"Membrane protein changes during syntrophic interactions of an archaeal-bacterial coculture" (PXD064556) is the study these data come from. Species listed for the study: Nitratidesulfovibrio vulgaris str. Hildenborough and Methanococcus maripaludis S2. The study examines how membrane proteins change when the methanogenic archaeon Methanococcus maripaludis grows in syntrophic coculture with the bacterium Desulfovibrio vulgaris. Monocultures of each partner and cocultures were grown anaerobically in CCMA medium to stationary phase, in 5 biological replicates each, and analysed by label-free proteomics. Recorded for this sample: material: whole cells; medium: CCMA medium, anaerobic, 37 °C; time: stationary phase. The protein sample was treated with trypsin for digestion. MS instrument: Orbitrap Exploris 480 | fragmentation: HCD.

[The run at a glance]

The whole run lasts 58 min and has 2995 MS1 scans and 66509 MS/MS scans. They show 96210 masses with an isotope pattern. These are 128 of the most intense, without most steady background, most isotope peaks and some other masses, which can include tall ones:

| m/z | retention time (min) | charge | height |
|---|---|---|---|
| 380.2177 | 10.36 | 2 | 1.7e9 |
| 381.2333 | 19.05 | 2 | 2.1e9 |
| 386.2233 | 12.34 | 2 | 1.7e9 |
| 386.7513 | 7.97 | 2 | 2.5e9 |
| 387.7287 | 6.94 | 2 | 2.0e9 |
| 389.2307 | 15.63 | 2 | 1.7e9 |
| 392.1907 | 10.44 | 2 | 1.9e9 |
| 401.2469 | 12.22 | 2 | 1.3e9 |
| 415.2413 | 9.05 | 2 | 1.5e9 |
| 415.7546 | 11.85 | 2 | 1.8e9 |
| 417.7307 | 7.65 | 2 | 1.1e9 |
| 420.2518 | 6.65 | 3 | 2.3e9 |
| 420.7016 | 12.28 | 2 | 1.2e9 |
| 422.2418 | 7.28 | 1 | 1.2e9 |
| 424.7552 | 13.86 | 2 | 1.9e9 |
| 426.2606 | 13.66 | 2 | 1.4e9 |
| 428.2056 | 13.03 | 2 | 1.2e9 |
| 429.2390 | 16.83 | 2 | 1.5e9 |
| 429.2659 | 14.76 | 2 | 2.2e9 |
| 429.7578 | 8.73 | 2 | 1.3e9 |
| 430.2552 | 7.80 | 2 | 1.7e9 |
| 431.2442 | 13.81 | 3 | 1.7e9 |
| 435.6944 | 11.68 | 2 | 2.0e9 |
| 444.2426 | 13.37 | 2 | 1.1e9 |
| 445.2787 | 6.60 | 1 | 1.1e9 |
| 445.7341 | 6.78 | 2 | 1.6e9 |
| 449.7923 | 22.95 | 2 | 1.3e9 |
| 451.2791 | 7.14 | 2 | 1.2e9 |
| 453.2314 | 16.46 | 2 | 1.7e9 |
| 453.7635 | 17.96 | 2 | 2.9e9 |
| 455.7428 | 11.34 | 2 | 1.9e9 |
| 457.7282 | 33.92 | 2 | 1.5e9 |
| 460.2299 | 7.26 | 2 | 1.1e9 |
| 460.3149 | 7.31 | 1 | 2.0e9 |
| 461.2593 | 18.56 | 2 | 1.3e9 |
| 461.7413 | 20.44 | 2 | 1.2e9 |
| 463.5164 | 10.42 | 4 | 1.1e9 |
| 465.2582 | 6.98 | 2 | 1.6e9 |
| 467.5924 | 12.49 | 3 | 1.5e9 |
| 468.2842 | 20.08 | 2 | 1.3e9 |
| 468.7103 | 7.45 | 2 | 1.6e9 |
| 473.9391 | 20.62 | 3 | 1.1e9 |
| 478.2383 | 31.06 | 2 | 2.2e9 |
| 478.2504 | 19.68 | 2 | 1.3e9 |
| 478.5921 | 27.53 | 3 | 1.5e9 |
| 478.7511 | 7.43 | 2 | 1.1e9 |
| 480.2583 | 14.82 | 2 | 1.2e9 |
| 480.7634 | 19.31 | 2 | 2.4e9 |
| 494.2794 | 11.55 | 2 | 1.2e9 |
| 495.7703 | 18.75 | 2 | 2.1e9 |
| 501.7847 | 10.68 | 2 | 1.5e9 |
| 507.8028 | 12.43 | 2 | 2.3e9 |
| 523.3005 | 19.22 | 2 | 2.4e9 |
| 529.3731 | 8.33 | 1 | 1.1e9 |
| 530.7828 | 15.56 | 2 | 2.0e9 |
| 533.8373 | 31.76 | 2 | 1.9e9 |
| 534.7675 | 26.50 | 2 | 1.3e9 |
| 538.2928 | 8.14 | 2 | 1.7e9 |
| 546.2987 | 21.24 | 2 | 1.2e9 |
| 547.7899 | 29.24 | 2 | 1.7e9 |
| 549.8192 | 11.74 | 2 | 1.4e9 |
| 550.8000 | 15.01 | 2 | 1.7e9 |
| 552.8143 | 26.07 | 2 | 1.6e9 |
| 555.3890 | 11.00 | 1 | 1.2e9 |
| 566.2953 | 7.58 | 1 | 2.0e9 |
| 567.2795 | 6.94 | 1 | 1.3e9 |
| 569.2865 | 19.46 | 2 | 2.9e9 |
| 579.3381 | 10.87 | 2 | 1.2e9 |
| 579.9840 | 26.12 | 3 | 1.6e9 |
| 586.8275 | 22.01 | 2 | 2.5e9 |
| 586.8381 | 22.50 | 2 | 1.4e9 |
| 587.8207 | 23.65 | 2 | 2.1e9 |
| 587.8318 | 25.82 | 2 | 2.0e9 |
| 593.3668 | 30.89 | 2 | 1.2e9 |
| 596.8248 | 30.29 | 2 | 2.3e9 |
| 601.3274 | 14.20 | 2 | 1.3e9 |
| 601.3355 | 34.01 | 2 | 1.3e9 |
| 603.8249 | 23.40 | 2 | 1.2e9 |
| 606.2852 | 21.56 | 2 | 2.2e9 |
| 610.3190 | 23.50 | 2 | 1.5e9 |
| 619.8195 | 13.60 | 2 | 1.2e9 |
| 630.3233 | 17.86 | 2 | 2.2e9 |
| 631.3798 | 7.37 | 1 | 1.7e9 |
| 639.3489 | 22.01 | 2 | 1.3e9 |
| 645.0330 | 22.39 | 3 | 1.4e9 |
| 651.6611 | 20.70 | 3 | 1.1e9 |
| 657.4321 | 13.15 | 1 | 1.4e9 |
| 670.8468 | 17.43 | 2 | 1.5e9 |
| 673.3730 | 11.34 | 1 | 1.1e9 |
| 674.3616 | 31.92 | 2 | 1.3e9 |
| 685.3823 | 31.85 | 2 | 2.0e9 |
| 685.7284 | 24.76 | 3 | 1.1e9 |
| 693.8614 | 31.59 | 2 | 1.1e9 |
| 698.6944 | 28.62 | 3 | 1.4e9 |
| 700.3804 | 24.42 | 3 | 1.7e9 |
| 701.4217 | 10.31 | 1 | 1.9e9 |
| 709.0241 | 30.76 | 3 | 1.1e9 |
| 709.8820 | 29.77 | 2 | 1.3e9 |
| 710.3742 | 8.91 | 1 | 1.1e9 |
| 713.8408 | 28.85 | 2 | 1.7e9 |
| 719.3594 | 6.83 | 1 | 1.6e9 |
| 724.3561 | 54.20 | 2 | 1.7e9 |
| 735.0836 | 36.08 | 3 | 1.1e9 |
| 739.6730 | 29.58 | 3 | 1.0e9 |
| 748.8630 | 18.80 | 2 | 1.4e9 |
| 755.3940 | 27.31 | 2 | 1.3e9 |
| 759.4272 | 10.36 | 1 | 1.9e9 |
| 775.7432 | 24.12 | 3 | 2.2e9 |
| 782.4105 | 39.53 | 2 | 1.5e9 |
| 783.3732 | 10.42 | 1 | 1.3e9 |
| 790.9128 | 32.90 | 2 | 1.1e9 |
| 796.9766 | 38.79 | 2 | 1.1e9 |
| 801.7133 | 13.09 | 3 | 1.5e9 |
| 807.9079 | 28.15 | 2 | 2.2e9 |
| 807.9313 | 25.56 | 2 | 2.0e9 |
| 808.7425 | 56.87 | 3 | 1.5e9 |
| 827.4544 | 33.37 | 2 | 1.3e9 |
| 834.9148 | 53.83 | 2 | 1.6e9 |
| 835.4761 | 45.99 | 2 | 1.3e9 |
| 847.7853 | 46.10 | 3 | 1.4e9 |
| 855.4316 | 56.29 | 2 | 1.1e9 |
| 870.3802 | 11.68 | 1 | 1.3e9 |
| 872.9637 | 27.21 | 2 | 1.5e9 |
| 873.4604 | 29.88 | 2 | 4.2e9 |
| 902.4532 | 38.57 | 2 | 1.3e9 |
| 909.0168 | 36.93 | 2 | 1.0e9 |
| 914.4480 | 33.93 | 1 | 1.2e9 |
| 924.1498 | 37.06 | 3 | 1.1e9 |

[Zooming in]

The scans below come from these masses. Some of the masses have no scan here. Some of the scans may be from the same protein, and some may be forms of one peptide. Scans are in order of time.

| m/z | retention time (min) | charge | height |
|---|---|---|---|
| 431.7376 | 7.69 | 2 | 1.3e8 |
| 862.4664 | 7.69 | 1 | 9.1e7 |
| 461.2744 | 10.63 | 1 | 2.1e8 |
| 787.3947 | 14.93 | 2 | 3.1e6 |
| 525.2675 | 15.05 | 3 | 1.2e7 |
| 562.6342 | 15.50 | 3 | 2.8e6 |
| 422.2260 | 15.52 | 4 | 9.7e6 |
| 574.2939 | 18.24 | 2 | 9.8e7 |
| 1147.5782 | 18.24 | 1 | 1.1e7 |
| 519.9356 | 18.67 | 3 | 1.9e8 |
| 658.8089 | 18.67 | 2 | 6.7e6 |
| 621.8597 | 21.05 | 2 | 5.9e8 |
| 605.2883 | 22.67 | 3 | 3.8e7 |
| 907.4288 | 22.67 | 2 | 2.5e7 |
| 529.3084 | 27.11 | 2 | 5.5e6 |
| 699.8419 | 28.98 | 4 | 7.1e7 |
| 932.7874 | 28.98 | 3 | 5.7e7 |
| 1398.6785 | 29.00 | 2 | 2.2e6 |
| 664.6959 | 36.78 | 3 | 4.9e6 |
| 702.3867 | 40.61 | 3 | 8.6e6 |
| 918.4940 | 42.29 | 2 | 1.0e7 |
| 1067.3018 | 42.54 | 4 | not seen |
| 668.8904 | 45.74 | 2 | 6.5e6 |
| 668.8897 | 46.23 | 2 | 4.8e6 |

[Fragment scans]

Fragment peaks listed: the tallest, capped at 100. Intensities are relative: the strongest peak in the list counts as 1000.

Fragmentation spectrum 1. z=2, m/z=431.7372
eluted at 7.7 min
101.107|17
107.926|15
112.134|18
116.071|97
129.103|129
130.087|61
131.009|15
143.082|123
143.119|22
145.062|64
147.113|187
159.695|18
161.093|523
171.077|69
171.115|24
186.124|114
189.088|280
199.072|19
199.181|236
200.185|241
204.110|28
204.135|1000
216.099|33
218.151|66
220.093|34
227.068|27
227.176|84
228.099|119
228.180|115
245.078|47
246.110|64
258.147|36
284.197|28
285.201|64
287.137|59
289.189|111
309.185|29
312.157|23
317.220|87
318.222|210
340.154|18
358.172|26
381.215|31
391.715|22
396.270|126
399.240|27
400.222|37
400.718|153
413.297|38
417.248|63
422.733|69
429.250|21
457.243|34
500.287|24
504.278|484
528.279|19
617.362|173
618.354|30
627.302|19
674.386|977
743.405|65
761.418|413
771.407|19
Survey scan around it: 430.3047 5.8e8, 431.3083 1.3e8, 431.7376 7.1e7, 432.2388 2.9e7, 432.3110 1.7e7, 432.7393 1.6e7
Identified fragments: imm K = 101.107, y1-H2O = 129.103, y1-NH3 = 130.087, internal AA = 143.082, internal GL-CO = 143.119, internal SG = 145.062, y1 = 147.113, a2 = 161.093, b2-H2O = 171.077, internal GL = 171.115, b2 = 189.088, internal SQ = 216.099, y2 = 218.151, b3-H2O = 228.099, b3 = 246.110, internal SGL = 258.147, internal SQA = 287.137, y3 = 289.189, y6^2 = 309.185, internal SQAA = 358.172, y8^2 = 381.215, y4-H2O = 399.240, y4-NH3 = 400.222, y4 = 417.248, prec-H2O^2 = 422.733, y5 = 504.278, y6 = 617.362, y7 = 674.386, y8-H2O = 743.405, y8 = 761.418
Peptide: TSGLSQAAK
Confidence: firm, 99%
Alternatives: -
From: AhpF family protein/thioredoxin reductase (DVU_0283, Q72FD1, Nitratidesulfovibrio vulgaris)

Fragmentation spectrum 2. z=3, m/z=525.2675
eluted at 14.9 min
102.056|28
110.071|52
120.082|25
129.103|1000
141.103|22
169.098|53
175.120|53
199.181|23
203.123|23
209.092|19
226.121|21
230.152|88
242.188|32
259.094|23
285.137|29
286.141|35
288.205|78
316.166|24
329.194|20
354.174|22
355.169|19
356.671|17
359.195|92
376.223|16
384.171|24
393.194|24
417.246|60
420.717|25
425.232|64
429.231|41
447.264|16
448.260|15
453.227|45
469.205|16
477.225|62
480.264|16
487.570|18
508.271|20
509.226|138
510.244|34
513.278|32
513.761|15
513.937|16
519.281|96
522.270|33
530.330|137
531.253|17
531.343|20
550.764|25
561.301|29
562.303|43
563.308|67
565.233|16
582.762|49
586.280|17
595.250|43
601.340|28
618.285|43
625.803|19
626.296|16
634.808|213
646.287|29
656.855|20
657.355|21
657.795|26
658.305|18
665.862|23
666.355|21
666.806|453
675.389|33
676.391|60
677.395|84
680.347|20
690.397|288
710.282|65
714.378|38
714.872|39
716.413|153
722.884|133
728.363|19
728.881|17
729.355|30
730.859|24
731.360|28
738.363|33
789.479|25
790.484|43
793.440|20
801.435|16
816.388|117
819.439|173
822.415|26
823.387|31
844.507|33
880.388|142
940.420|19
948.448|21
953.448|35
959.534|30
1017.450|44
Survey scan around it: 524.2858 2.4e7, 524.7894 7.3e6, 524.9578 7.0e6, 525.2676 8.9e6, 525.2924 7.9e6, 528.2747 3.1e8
Identified fragments: imm H = 110.071, imm F = 120.082, y1 = 175.120, b2 = 242.188, internal GLD = 286.141, internal PAF = 316.166, y3-CH4SO = 329.194, b7^2 = 376.223, y3 = 393.194, internal PAFH = 453.227, y9-CH4SO^2 = 477.225, y13^3 = 487.570, y9^2 = 509.226, y5-CH4SO = 531.253, y10-CH4SO^2 = 550.764, y10^2 = 582.762, y11-CH4SO^2 = 586.280, y5 = 595.250, y11^2 = 618.285, y12-CH4SO^2 = 634.808, y6-CH4SO = 646.287, y12-H2O^2 = 657.795, y12^2 = 666.806, b6-H2O = 676.391, y6 = 710.282, y13^2 = 730.859, y13^2+i = 731.360, y8-CH4SO = 816.388, y8 = 880.388, y9-CH4SO = 953.448, y9 = 1017.450
Peptide: IKPAFHGLDSDM(ox)AR
Confidence: firm, 99%
Alternatives: -
From: AhpF family protein/thioredoxin reductase (DVU_0283, Q72FD1, Nitratidesulfovibrio vulgaris)
Likely co-fragmented peptide: KNENKDKWIELR (3+), giving y2 = 288.205, y3 = 417.246, y4 = 530.330, y5 = 716.413, b6 = 729.355, y6 = 844.507, y7 = 959.534

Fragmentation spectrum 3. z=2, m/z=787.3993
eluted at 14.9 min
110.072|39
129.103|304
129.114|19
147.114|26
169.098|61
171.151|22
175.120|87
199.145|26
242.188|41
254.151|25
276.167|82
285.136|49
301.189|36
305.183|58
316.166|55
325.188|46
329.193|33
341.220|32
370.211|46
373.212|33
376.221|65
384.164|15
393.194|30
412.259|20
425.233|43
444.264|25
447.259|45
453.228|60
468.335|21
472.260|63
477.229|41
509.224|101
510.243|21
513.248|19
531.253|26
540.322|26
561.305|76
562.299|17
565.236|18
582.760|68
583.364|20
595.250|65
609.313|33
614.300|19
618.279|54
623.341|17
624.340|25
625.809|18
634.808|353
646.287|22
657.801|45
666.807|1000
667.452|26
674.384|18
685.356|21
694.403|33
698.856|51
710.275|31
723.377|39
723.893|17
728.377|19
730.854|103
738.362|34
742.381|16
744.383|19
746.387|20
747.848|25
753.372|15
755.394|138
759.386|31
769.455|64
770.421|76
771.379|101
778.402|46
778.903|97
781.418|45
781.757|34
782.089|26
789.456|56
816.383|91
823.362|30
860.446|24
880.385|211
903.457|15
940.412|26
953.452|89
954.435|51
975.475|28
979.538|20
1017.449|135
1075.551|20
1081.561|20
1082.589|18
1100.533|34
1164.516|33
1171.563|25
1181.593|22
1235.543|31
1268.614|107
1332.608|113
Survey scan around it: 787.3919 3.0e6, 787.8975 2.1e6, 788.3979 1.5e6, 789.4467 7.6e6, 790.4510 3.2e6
Same neutral mass as scan 2, in a different charge state and at about the same time. Shared peaks include that scan's y6, y8, y9, y9^2, y10^2, y11^2, y12^2 and y13^2.
Identified fragments: imm H = 110.072, imm R = 129.114, internal PA = 169.098, y1 = 175.120, b2 = 242.188, internal FH = 285.136, internal PAF = 316.166, y3-CH4SO = 329.193, b7^2 = 376.221, y3 = 393.194, internal KPAF = 444.264, internal PAFH = 453.228, y9-CH4SO^2 = 477.229, y9^2 = 509.224, y5-CH4SO = 531.253, b5-NH3 = 540.322, y10^2 = 582.760, y5 = 595.250, y11^2 = 618.279, y12-CH4SO^2 = 634.808, y12-H2O^2 = 657.801, y12^2 = 666.807, b6 = 694.403, y13-CH4SO^2 = 698.856, y6 = 710.275, y13^2 = 730.854, prec-CH4SO^2 = 755.394, prec-H2O^2 = 778.402, y8-CH4SO = 816.383, y7 = 823.362, y8 = 880.385, y9-CH4SO = 953.452, b9 = 979.538, y9 = 1017.449, y10 = 1164.516, b11 = 1181.593, y11 = 1235.543, y12-CH4SO = 1268.614, y12 = 1332.608
Peptide: IKPAFHGLDSDM(ox)AR
Confidence: firm, 99%
Alternatives: -
From: AhpF family protein/thioredoxin reductase (DVU_0283, Q72FD1, Nitratidesulfovibrio vulgaris)

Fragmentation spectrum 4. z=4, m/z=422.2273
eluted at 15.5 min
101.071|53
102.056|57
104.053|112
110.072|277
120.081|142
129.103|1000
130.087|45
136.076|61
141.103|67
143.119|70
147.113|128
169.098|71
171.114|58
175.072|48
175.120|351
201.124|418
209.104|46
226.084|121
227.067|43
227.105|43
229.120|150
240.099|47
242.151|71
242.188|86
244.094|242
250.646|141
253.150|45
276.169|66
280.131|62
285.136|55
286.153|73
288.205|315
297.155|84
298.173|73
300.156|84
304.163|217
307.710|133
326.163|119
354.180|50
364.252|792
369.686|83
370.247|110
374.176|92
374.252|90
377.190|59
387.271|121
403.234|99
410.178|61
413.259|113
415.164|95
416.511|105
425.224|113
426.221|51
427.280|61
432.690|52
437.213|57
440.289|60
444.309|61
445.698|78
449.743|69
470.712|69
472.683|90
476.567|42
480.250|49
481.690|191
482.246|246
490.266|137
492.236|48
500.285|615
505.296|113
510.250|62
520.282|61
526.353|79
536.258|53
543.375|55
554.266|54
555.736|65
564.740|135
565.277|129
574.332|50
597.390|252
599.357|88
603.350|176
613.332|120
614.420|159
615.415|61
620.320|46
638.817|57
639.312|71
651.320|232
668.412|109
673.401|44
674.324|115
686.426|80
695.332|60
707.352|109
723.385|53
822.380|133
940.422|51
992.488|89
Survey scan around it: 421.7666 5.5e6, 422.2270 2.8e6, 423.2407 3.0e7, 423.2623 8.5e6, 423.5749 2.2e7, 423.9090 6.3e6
Compared with scan 3, the neutral mass is about 112.10 Da heavier. The peaks in common include scan 3's b2. Shifted by that mass, divided by the ion's charge: scan 3's y3 to 505.296 (y4 here), y5 to 707.352 (y6 here), y6 to 822.380 (y7 here), y8 to 992.488 (y9 here), y9^2 to 565.277 (y10^2 here).
Identified fragments: imm M = 104.053, imm H = 110.072, imm F = 120.081, y1-H2O = 129.103, y1-NH3 = 130.087, y1 = 147.113, b2 = 242.188, y4^2 = 253.150, y6^2 = 354.180, y3 = 374.252, y10^3 = 377.190, y4 = 505.296, y10^2 = 565.277, y5 = 620.320, y11^2 = 638.817, y12^2 = 674.324, y6 = 707.352, y7 = 822.380, y9 = 992.488
Peptide: IKPAFHGLDSDMARK
Confidence: firm, 99%
Alternatives: -
From: AhpF family protein/thioredoxin reductase (DVU_0283, Q72FD1, Nitratidesulfovibrio vulgaris)
Likely co-fragmented peptide: DIAVLRR (2+), giving y1 = 175.120, b2 = 229.120, b3 = 300.156, y3 = 444.309, y4 = 543.375, b6 = 668.412

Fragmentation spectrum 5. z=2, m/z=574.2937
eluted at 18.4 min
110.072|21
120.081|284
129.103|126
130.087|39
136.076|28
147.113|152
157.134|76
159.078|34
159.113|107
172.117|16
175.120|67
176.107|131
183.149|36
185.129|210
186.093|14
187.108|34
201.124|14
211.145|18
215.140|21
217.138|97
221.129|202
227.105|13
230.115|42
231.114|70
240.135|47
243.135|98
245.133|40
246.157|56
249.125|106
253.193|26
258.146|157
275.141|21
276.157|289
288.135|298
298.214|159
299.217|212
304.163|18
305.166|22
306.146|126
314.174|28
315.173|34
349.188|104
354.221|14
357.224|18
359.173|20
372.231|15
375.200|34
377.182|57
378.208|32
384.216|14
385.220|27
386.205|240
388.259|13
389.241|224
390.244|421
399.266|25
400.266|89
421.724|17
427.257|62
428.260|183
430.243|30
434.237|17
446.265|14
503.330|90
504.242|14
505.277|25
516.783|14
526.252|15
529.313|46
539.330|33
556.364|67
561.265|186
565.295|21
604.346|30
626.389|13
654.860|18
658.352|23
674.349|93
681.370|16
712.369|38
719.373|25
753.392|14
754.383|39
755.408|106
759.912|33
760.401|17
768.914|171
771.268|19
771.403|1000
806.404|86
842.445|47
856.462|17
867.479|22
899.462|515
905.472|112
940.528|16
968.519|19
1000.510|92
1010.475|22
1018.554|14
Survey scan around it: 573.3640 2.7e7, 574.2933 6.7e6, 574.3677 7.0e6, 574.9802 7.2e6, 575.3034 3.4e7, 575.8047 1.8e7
Identified fragments: imm F = 120.081, internal TG = 159.078, y1 = 175.120, internal PL-CO = 183.149, internal PL = 211.145, a2 = 221.129, internal TGA = 230.115, b2-H2O = 231.114, y2 = 246.157, b2 = 249.125, b3-H2O = 288.135, b3 = 306.146, a4 = 349.188, b4-H2O = 359.173, y3 = 375.200, b4 = 377.182, y7^2 = 386.205, y8^2 = 421.724, y4 = 504.242, internal PLGEE = 526.252, y5 = 561.265, y6 = 674.349, y7-H2O = 753.392, y7-NH3 = 754.383, y7 = 771.403, y8 = 842.445, y9 = 899.462, y10 = 1000.510
Peptide: FTGAPLGEEAR
Confidence: firm, 99%
Alternatives: -
From: AhpF family protein/thioredoxin reductase (DVU_0283, Q72FD1, Nitratidesulfovibrio vulgaris)
Likely co-fragmented peptide: SVLDRAPQTPEVGPTR (3+), giving b2 = 187.108, y4 = 430.243, y5 = 529.313, y6 = 658.352, y7 = 755.408, y8 = 856.462, b9 = 968.519

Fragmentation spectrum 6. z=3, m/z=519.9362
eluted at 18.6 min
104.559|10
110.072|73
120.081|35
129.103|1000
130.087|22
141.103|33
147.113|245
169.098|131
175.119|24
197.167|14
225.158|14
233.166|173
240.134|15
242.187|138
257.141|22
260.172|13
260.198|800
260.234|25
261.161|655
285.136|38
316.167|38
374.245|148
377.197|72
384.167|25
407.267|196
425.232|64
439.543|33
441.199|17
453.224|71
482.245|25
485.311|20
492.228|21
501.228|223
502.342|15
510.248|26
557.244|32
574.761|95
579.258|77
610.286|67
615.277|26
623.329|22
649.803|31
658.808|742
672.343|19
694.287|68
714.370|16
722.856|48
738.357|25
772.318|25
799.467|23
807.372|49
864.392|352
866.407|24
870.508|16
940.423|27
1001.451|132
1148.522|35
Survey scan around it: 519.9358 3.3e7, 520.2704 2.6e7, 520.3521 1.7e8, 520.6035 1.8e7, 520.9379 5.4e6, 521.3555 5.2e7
Against scan 2, this peptide measures about 15.99 Da lighter. Recurring here: that scan's b2 and y1. Moved by the same mass: that scan's y3 to 377.197, y5 to 579.258, y6 to 694.287, y8 to 864.392, y9 to 1001.451.
Identified fragments: imm H = 110.072, imm F = 120.081, y1 = 175.119, b2-NH3 = 225.158, b2 = 242.187, internal PAF = 316.167, y3 = 377.197, y12^3 = 439.543, internal PAFH = 453.224, y4 = 492.228, y9^2 = 501.228, internal PAFHG = 510.248, y10^2 = 574.761, y5 = 579.258, y11^2 = 610.286, internal PAFHGL = 623.329, y12-H2O^2 = 649.803, y12^2 = 658.808, y6 = 694.287, y13^2 = 722.856, y7 = 807.372, y8 = 864.392, y9 = 1001.451, y10 = 1148.522
Peptide: IKPAFHGLDSDMAR
Confidence: firm, 99%
Alternatives: -
From: AhpF family protein/thioredoxin reductase (DVU_0283, Q72FD1, Nitratidesulfovibrio vulgaris)

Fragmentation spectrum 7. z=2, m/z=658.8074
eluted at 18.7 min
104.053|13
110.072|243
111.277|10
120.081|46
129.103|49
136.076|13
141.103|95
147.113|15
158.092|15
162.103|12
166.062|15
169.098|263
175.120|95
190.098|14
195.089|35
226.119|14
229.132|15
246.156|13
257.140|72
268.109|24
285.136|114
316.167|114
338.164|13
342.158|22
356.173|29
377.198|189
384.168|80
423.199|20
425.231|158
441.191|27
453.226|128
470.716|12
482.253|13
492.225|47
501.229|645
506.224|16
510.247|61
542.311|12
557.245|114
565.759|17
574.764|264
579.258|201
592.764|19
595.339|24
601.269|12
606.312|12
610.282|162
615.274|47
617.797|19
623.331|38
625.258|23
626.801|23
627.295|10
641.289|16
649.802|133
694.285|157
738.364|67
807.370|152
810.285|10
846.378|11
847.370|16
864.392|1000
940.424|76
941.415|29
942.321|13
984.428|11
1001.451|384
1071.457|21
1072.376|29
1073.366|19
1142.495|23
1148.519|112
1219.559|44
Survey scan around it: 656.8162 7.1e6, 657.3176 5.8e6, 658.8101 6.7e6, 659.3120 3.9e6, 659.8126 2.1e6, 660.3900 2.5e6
Relative to scan 6, this peptide measures about 241.19 Da lighter. Recurring here: scan 6's y6, y7, y8, y9, y9^2, y10, y10^2 and y11^2.
Identified fragments: imm M = 104.053, imm H = 110.072, imm F = 120.081, a2 = 141.103, y1-NH3 = 158.092, b2 = 169.098, y1 = 175.120, internal HG = 195.089, y2-NH3 = 229.132, y2 = 246.156, internal FH-CO = 257.140, internal FH = 285.136, b3 = 316.167, internal FHG = 342.158, internal AFH = 356.173, y3 = 377.198, internal HGLD = 423.199, a4 = 425.231, b4 = 453.226, b9^2 = 470.716, a5 = 482.253, y4 = 492.225, y9^2 = 501.229, b5 = 510.247, y10-H2O^2 = 565.759, y10^2 = 574.764, y5 = 579.258, a6 = 595.339, y11^2 = 610.282, b6 = 623.331, prec-H2O^2 = 649.802, y6 = 694.285, b7 = 738.364, y7 = 807.370, y8-H2O = 846.378, y8-NH3 = 847.370, y8 = 864.392, b9 = 940.424, y9-NH3 = 984.428, y9 = 1001.451, b10 = 1071.457, b11 = 1142.495, y10 = 1148.519, y11 = 1219.559
Peptide: PAFHGLDSDMAR
Confidence: firm, 99%
Alternatives: -
From: AhpF family protein/thioredoxin reductase (DVU_0283, Q72FD1, Nitratidesulfovibrio vulgaris)

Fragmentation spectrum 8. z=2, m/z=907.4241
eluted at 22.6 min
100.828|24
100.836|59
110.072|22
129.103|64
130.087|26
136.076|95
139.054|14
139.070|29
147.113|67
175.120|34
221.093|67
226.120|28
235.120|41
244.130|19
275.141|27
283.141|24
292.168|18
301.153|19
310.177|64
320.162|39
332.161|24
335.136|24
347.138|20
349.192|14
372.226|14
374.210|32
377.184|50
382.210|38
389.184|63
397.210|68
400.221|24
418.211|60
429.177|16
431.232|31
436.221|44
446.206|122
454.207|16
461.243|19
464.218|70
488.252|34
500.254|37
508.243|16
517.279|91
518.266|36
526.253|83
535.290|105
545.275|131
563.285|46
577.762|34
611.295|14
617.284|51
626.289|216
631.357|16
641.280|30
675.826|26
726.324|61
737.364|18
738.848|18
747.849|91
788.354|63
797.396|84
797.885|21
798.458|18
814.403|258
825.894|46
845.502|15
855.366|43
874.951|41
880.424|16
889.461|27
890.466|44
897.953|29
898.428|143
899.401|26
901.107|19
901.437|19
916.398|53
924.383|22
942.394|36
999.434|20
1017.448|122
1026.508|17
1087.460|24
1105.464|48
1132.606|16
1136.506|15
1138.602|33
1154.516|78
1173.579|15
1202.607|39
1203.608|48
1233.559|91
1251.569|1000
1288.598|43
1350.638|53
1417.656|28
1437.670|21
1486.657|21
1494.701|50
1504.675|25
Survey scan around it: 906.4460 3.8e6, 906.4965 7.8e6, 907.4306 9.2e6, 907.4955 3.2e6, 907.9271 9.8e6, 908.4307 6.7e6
Identified fragments: imm H = 110.072, y1-H2O = 129.103, y1-NH3 = 130.087, imm Y = 136.076, y1 = 147.113, b2 = 221.093, internal VGS-H2O = 226.120, internal PH = 235.120, internal VGS = 244.130, a3 = 292.168, internal GVGS = 301.153, y2 = 310.177, b3 = 320.162, b4 = 377.184, y3 = 397.210, a5 = 436.221, b5-H2O = 446.206, b5 = 464.218, y4-H2O = 508.243, y4 = 526.253, a6 = 535.290, b6-H2O = 545.275, b6 = 563.285, y9^2 = 577.762, internal PHTQF = 611.295, y10-H2O^2 = 617.284, y10^2 = 626.289, y5 = 641.280, y11^2 = 675.826, internal PHTQFD = 726.324, y13-H2O^2 = 738.848, y13^2 = 747.849, y6 = 788.354, b8 = 797.396, y15^2 = 825.894, y8 = 1017.448, b10 = 1026.508, y9-H2O = 1136.506, y9 = 1154.516, b11 = 1173.579, y10-H2O = 1233.559, y10 = 1251.569, b12 = 1288.598, y11 = 1350.638, b13 = 1417.656, y12 = 1437.670, b14-H2O = 1486.657, y13 = 1494.701, b14 = 1504.675
Peptide: YGVGSVPHTQFDESYK
Confidence: firm, 99%
Alternatives: -
From: AhpF family protein/thioredoxin reductase (DVU_0283, Q72FD1, Nitratidesulfovibrio vulgaris)

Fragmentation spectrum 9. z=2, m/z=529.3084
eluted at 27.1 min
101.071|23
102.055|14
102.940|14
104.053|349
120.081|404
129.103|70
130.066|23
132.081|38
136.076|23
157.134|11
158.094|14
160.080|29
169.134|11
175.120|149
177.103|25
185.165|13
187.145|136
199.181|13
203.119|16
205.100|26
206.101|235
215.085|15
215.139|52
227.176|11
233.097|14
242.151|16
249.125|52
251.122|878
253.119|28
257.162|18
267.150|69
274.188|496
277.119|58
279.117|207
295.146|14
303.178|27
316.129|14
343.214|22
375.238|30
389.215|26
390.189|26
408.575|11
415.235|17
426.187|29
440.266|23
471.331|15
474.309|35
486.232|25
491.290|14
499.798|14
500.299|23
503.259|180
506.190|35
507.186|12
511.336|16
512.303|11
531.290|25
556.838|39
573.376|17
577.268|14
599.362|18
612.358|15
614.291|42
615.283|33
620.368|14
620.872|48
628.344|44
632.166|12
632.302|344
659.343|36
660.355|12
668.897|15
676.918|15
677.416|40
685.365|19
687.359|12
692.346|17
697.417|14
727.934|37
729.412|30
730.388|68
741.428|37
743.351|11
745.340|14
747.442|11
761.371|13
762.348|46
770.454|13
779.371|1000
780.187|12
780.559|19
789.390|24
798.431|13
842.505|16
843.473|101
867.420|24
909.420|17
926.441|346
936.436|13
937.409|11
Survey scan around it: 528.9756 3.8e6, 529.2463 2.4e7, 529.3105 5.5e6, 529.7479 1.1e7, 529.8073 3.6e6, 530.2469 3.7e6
Identified fragments: imm Q = 101.071, y1-NH3 = 158.094, y1 = 175.120, a2 = 187.145, b2 = 215.139, y3 = 303.178, y5 = 531.290, y6 = 659.343, y7 = 730.388, y8 = 843.473
Peptide: TILAQLDGAR
Confidence: good, 90%
Alternatives: -
From: AhpF family protein/thioredoxin reductase (DVU_0283, Q72FD1, Nitratidesulfovibrio vulgaris)
Likely co-fragmented peptide: MFFENDVR (2+), giving y2 = 274.188, b2 = 279.117, y3 = 389.215, b3 = 426.187, y4 = 503.259, y5 = 632.302, y6 = 779.371, y7 = 926.441

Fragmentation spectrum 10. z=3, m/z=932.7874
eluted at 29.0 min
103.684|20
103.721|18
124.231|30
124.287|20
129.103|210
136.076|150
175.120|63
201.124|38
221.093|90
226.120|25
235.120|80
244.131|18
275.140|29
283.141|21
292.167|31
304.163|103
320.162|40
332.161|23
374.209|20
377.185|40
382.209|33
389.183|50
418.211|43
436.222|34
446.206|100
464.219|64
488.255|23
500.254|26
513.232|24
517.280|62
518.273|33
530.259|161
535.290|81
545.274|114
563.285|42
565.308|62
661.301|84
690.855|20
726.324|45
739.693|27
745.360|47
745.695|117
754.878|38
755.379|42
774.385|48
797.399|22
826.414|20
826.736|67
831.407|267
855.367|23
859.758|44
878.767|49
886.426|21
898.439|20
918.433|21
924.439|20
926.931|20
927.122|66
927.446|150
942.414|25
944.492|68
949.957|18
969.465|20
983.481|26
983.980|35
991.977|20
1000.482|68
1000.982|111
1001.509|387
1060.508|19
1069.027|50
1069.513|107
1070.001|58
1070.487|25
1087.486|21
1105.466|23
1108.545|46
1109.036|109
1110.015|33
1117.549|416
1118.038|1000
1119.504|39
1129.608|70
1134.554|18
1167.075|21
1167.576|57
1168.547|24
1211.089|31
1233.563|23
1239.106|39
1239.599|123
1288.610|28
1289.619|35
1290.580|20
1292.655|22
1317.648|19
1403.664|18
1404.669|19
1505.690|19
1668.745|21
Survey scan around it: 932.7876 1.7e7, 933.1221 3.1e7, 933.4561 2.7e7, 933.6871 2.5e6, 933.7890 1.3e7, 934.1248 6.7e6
Relative to scan 8, this peptide measures about 982.51 Da heavier. Recurring here: scan 8's b2, b3, b4, b5, b6, b8 and b12. Moved by the same mass, divided by the ion's charge: scan 8's y1 to 1129.608 (y10 here), y11^2 to 1167.075 (y20^2 here), y13^2 to 1239.106 (y22^2 here).
Identified fragments: imm Y = 136.076, y1 = 175.120, b2 = 221.093, internal VGS-H2O = 226.120, internal PH = 235.120, internal VGS = 244.131, a3 = 292.167, y2 = 304.163, b3 = 320.162, b4 = 377.185, a5 = 436.222, b5-H2O = 446.206, b5 = 464.219, y4-NH3 = 513.232, y4 = 530.259, a6 = 535.290, b6-H2O = 545.274, b6 = 563.285, y10^2 = 565.308, y5 = 661.301, internal PHTQFD = 726.324, y13^2 = 754.878, y13^2+i = 755.379, y6 = 774.385, b8 = 797.399, y7 = 831.407, b9 = 898.439, b17^2 = 926.931, y8 = 944.492, y16^2 = 949.957, b18^2 = 983.481, b18^2+i = 983.980, y17^2 = 1000.482, y17^2+i = 1000.982, y9 = 1001.509, y10 = 1129.608, y20^2 = 1167.075, y22^2 = 1239.106, b12 = 1288.610, b12+i = 1289.619
Peptide: YGVGSVPHTQFDESYKGIGLMPEER
Confidence: firm, 99%
Alternatives: -
From: AhpF family protein/thioredoxin reductase (DVU_0283, Q72FD1, Nitratidesulfovibrio vulgaris)

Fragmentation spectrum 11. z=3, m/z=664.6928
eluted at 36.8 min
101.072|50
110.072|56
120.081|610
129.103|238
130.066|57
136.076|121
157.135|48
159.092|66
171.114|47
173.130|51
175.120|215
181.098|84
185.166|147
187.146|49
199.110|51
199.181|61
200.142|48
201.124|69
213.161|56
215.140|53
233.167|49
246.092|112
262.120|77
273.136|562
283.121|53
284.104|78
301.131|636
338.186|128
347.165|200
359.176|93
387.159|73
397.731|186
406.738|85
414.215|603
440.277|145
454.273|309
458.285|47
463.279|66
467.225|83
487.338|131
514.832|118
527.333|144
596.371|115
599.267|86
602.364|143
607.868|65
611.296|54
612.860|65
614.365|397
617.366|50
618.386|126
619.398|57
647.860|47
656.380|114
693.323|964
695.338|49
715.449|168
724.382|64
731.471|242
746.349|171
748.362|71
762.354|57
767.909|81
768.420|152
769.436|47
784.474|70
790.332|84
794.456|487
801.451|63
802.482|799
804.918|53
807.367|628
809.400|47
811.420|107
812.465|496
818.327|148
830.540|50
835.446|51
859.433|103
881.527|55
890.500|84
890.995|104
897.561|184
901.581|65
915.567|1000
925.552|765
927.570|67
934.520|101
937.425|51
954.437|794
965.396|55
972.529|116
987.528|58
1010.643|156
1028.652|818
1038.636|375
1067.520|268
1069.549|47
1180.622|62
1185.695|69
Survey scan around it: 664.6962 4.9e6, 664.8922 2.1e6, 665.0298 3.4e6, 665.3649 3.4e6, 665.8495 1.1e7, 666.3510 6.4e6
Identified fragments: imm F = 120.081, imm Y = 136.076, internal PT-CO = 171.114, internal VT-CO = 173.130, y1 = 175.120, internal PT-H2O = 181.098, internal TL-CO = 187.146, internal PT = 199.110, internal VT = 201.124, internal TL = 215.140, internal FN = 262.120, y2 = 338.186, y5^2 = 347.165, internal FNP = 359.176, b8-H2O^2 = 397.731, b8^2 = 406.738, b9-H2O^2 = 454.273, b9^2 = 463.279, y3 = 467.225, b5 = 527.333, b6 = 614.365, y5 = 693.323, a8 = 784.474, b8-H2O = 794.456, y6 = 807.367, b8 = 812.465, a9 = 897.561, b9 = 925.552, y7 = 954.437, a10 = 1010.643, b10 = 1038.636, y8 = 1067.520, b11 = 1185.695
Peptide: RGVTLSPTLLFNPEEYR
Confidence: firm, 99%
Alternatives: -
From: AhpF family protein/thioredoxin reductase (DVU_0283, Q72FD1, Nitratidesulfovibrio vulgaris)
Likely co-fragmented peptide: NWLLSLDALKR (2+), giving b2 = 301.131, b3 = 414.215, y4 = 487.338, y5 = 602.364, y6 = 715.449, y7 = 802.482, y8 = 915.567, y9 = 1028.652

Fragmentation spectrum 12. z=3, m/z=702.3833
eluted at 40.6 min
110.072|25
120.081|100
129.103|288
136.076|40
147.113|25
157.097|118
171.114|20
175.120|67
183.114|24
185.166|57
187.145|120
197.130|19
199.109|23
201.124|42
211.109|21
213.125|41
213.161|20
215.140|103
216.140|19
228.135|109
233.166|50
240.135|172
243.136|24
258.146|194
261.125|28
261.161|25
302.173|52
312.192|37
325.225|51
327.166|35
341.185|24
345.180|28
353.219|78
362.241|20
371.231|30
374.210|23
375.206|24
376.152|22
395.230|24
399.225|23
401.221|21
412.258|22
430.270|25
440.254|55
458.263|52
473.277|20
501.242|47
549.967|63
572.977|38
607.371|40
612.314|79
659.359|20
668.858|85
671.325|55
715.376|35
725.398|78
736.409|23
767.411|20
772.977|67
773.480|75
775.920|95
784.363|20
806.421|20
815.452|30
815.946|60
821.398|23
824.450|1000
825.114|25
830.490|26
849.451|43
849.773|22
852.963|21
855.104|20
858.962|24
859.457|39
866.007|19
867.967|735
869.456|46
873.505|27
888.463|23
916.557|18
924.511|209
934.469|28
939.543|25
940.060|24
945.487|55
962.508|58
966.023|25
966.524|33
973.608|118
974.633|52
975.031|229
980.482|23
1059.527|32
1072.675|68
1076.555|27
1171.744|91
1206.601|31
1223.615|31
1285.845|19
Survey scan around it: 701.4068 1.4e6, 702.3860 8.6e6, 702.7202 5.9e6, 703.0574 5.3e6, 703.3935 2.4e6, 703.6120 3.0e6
Identified fragments: imm F = 120.081, a2 = 129.103, imm Y = 136.076, b2 = 157.097, internal PT-CO = 171.114, y1 = 175.120, internal VT-H2O = 183.114, internal TL-CO = 187.145, internal TL-H2O = 197.130, internal PT = 199.109, internal VT = 201.124, internal TL = 215.140, internal LF-CO = 233.166, b3-H2O = 240.135, b3 = 258.146, internal LF = 261.161, internal TLS = 302.173, internal PTL = 312.192, b4-H2O = 353.219, b4 = 371.231, internal LFN = 375.206, internal TLSP = 399.225, a5 = 430.270, b5-H2O = 440.254, b5 = 458.263, y4 = 607.371, y9^2 = 612.314, y10^2 = 668.858, y11^2 = 725.398, y5 = 736.409, y12-NH3^2 = 767.411, y12^2 = 775.920, y13-H2O^2 = 815.452, y13-NH3^2 = 815.946, y13^2 = 824.450, y14-H2O^2 = 858.962, y14-NH3^2 = 859.457, y14^2 = 867.967, y15^2 = 924.511, y7-NH3 = 945.487, y7 = 962.508, b17^2 = 966.023, y16-NH3^2 = 966.524, y16^2 = 975.031, y8-NH3 = 1059.527, y8 = 1076.555, y9-NH3 = 1206.601, y9 = 1223.615
Peptide: GVTLSPTLLFNPEEYRIR
Confidence: good, 90%
Alternatives: -
From: AhpF family protein/thioredoxin reductase (DVU_0283, Q72FD1, Nitratidesulfovibrio vulgaris)

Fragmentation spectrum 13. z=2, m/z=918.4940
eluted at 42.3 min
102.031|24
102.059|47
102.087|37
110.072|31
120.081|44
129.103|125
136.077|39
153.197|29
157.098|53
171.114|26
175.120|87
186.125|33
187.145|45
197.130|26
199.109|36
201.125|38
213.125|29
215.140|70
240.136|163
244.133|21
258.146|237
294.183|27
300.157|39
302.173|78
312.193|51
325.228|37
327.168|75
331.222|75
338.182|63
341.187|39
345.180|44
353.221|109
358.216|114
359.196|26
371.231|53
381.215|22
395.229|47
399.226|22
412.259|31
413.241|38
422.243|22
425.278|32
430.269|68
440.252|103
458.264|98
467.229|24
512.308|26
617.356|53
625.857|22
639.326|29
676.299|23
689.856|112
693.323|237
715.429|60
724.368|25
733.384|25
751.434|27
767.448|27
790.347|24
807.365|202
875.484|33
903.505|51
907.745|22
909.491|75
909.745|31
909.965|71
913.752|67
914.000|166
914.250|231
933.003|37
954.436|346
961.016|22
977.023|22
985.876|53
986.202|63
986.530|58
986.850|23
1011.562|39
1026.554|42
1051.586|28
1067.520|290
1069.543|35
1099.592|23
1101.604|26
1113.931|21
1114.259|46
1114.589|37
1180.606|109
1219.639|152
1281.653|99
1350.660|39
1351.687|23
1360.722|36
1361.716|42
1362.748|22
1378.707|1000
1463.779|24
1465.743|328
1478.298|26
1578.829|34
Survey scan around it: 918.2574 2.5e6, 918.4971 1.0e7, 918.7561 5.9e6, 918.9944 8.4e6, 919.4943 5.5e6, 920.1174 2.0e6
Compared with scan 11, the neutral mass is about 156.08 Da lighter. The peaks in common include that scan's y1, y2, y3, y5, y6, y7 and y8.
Identified fragments: imm F = 120.081, a2 = 129.103, imm Y = 136.077, b2 = 157.098, internal PT-CO = 171.114, y1 = 175.120, internal TL-CO = 187.145, internal TL-H2O = 197.130, internal PT = 199.109, internal VT = 201.125, internal TL = 215.140, b3-H2O = 240.136, b3 = 258.146, internal PTL-H2O = 294.183, internal TLS = 302.173, internal PTL = 312.193, y2 = 338.182, b4-H2O = 353.221, b4 = 371.231, internal TLSP = 399.226, internal PTLL = 425.278, a5 = 430.269, b5-H2O = 440.252, b5 = 458.264, y3 = 467.229, y5-NH3 = 676.299, y11^2 = 689.856, y5 = 693.323, y12-H2O^2 = 724.368, b8-H2O = 751.434, y6-NH3 = 790.347, y6 = 807.365, prec-NH3^2 = 909.965, y7 = 954.436, y8 = 1067.520, y9 = 1180.606, y10 = 1281.653, y11 = 1378.707, y12 = 1465.743, y13 = 1578.829
Peptide: GVTLSPTLLFNPEEYR
Confidence: good, 90%
Alternatives: -
From: AhpF family protein/thioredoxin reductase (DVU_0283, Q72FD1, Nitratidesulfovibrio vulgaris)

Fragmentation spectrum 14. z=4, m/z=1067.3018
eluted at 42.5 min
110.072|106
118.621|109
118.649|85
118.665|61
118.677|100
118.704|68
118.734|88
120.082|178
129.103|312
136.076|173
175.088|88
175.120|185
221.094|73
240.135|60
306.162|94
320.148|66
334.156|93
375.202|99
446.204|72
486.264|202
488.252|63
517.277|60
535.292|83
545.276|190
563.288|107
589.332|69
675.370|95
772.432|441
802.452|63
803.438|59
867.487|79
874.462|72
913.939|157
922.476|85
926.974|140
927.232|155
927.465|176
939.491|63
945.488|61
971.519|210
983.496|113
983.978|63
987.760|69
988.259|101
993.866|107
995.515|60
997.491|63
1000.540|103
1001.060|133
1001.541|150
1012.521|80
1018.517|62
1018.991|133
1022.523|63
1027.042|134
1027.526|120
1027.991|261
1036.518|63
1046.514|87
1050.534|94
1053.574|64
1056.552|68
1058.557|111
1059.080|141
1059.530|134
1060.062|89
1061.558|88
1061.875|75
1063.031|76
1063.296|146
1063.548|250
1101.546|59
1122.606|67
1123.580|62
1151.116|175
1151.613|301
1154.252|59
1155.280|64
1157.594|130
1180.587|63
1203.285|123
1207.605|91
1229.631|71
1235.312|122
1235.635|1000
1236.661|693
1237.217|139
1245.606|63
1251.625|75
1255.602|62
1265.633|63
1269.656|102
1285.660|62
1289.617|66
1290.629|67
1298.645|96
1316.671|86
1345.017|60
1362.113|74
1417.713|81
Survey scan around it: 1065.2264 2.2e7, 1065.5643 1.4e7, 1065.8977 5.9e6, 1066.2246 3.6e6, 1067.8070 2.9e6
Relative to scan 10, the neutral mass is about 1469.84 Da heavier. Recurring here: scan 10's b2, b6, b18^2 and y1.
Identified fragments: imm H = 110.072, imm F = 120.082, imm Y = 136.076, y1 = 175.120, b2 = 221.094, y3 = 375.202, b5-H2O = 446.204, a6 = 535.292, b6-H2O = 545.276, b6 = 563.288, y7 = 802.452, b18^2 = 983.496, y17^2 = 1000.540, b20-H2O^2 = 1059.530, prec-NH3^4 = 1063.031, y19^2 = 1122.606, y29^3 = 1123.580, y20^2 = 1151.116, y20^2+i = 1151.613, y32^3 = 1235.312
Peptide: YGVGSVPHTQFDESYKGIGLMPEERFVVELVALKDAER
Confidence: tentative, 60%
Alternatives: none of these - tentative, 40%
From: AhpF family protein/thioredoxin reductase (DVU_0283, Q72FD1, Nitratidesulfovibrio vulgaris), if the peptide is right

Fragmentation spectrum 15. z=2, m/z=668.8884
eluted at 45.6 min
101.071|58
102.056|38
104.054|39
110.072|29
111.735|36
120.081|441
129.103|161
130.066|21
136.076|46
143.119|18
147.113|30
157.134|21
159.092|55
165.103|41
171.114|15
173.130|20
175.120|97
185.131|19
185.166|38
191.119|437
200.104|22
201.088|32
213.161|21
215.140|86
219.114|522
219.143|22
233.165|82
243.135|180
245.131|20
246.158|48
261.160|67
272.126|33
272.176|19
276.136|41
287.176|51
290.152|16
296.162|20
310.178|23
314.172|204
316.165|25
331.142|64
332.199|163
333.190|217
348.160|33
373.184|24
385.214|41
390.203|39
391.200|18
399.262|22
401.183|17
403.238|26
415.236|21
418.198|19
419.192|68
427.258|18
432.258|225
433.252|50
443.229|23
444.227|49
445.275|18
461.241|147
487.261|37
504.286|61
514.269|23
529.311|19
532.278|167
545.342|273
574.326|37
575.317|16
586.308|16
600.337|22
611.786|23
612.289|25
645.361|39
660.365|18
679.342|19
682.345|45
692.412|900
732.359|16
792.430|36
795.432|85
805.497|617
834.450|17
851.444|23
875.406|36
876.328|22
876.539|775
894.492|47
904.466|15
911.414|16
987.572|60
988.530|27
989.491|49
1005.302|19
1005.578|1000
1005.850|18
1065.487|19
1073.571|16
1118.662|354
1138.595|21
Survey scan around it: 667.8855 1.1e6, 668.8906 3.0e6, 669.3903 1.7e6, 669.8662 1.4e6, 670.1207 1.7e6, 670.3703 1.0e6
Identified fragments: imm E = 102.056, imm F = 120.081, internal AI-CO = 157.134, y1 = 175.120, internal AI = 185.131, internal LV-CO = 185.166, a2 = 191.119, internal EA = 201.088, internal LV = 213.161, internal IE-CO = 215.140, b2 = 219.114, internal FI-CO = 233.165, internal IE = 243.135, y2 = 246.158, internal FI = 261.160, internal IEA-H2O = 296.162, internal IEA = 314.172, y3-NH3 = 316.165, b3 = 332.199, y3 = 333.190, internal FIE = 390.203, y4-NH3 = 415.236, internal IEAI = 427.258, y4 = 432.258, b4-H2O = 443.229, b4 = 461.241, a5 = 504.286, b5-H2O = 514.269, b5 = 532.278, y5 = 545.342, b6 = 645.361, y6 = 692.412, b7 = 792.430, y7 = 805.497, y8 = 876.539, y9-H2O = 987.572, y9 = 1005.578, y10 = 1118.662
Peptide: AFIEAIFLVSAR
Confidence: firm, 99%
Alternatives: -
From: AhpF family protein/thioredoxin reductase (DVU_0283, Q72FD1, Nitratidesulfovibrio vulgaris)

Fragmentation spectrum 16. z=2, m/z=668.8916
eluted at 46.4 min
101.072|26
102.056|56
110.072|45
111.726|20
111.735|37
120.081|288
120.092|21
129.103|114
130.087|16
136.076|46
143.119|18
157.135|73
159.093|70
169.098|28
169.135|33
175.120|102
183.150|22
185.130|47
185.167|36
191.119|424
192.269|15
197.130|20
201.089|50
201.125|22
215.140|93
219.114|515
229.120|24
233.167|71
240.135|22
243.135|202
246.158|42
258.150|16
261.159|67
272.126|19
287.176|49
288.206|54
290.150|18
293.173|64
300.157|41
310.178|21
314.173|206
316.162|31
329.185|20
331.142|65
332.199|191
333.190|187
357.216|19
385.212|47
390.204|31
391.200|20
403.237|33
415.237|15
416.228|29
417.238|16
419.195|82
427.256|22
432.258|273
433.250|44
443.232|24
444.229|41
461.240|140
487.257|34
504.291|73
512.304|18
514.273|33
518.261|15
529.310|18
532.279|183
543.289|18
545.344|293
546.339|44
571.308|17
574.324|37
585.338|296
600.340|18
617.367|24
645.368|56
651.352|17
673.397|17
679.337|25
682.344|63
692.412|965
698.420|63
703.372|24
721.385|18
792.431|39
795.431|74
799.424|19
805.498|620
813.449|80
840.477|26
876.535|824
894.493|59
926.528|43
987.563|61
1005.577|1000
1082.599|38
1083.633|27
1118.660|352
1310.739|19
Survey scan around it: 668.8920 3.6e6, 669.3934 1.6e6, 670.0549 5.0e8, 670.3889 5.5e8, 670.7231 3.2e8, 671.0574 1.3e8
Same precursor as scan 15. The peaks in common include that scan's y3, y4, y5, y6, y7, y8, y9 and y10.
Identified fragments: imm E = 102.056, imm F = 120.081, internal AI-CO = 157.135, y1 = 175.120, internal AI = 185.130, a2 = 191.119, internal EA = 201.089, internal IE-CO = 215.140, b2 = 219.114, internal FI-CO = 233.167, internal IE = 243.135, y2 = 246.158, internal FI = 261.159, internal IEA = 314.173, y3-NH3 = 316.162, b3 = 332.199, y3 = 333.190, internal FIE = 390.204, internal IEAI = 427.256, y4 = 432.258, a4 = 433.250, b4-H2O = 443.232, b4 = 461.240, b5-H2O = 514.273, b5 = 532.279, y5 = 545.344, a6 = 617.367, b6 = 645.368, y6 = 692.412, b7 = 792.431, y7 = 805.498, y8 = 876.535, y9-H2O = 987.563, y9 = 1005.577, y10 = 1118.660
Peptide: AFIEAIFLVSAR
Confidence: firm, 99%
Alternatives: -
From: AhpF family protein/thioredoxin reductase (DVU_0283, Q72FD1, Nitratidesulfovibrio vulgaris)

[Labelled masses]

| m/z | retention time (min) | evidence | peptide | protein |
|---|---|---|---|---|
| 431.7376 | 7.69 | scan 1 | TSGLSQAAK | AhpF family protein/thioredoxin reductase (Q72FD1) |
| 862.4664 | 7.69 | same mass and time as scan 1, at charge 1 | TSGLSQAAK | AhpF family protein/thioredoxin reductase (Q72FD1) |
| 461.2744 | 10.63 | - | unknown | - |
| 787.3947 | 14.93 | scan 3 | IKPAFHGLDSDM(ox)AR | AhpF family protein/thioredoxin reductase (Q72FD1) |
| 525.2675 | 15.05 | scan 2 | IKPAFHGLDSDM(ox)AR | AhpF family protein/thioredoxin reductase (Q72FD1) |
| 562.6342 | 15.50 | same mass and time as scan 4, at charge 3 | IKPAFHGLDSDMARK | AhpF family protein/thioredoxin reductase (Q72FD1) |
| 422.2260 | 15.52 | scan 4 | IKPAFHGLDSDMARK | AhpF family protein/thioredoxin reductase (Q72FD1) |
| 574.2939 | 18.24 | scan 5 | FTGAPLGEEAR | AhpF family protein/thioredoxin reductase (Q72FD1) |
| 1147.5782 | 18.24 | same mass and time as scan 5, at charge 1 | FTGAPLGEEAR | AhpF family protein/thioredoxin reductase (Q72FD1) |
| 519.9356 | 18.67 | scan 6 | IKPAFHGLDSDMAR | AhpF family protein/thioredoxin reductase (Q72FD1) |
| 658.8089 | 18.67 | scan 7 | PAFHGLDSDMAR | AhpF family protein/thioredoxin reductase (Q72FD1) |
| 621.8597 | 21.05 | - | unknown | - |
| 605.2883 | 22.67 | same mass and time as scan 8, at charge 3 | YGVGSVPHTQFDESYK | AhpF family protein/thioredoxin reductase (Q72FD1) |
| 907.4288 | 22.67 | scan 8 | YGVGSVPHTQFDESYK | AhpF family protein/thioredoxin reductase (Q72FD1) |
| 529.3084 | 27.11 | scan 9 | TILAQLDGAR | AhpF family protein/thioredoxin reductase (Q72FD1) |
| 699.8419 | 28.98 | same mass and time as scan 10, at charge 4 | YGVGSVPHTQFDESYKGIGLMPEER | AhpF family protein/thioredoxin reductase (Q72FD1) |
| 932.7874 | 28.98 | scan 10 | YGVGSVPHTQFDESYKGIGLMPEER | AhpF family protein/thioredoxin reductase (Q72FD1) |
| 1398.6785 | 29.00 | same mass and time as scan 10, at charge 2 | YGVGSVPHTQFDESYKGIGLMPEER | AhpF family protein/thioredoxin reductase (Q72FD1) |
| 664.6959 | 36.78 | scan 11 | RGVTLSPTLLFNPEEYR | AhpF family protein/thioredoxin reductase (Q72FD1) |
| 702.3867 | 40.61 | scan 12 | GVTLSPTLLFNPEEYRIR | AhpF family protein/thioredoxin reductase (Q72FD1) |
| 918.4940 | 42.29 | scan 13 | GVTLSPTLLFNPEEYR | AhpF family protein/thioredoxin reductase (Q72FD1) |
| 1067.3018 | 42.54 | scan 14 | YGVGSVPHTQFDESYKGIGLMPEERFVVELVALKDAER (uncertain) | AhpF family protein/thioredoxin reductase (Q72FD1), if the peptide is right |
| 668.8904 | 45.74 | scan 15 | AFIEAIFLVSAR | AhpF family protein/thioredoxin reductase (Q72FD1) |
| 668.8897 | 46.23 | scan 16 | AFIEAIFLVSAR | AhpF family protein/thioredoxin reductase (Q72FD1) |

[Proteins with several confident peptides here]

- Scans 1, 2, 3, 4, 5, 6, 7, 8, 9, 10, 11, 12, 13, 15 and 16: 12 peptides of AhpF family protein/thioredoxin reductase (DVU_0283, Q72FD1, Nitratidesulfovibrio vulgaris). These scans cover residues 164-239 and 287-311 of its 661 residues. Scan 14 may belong here too.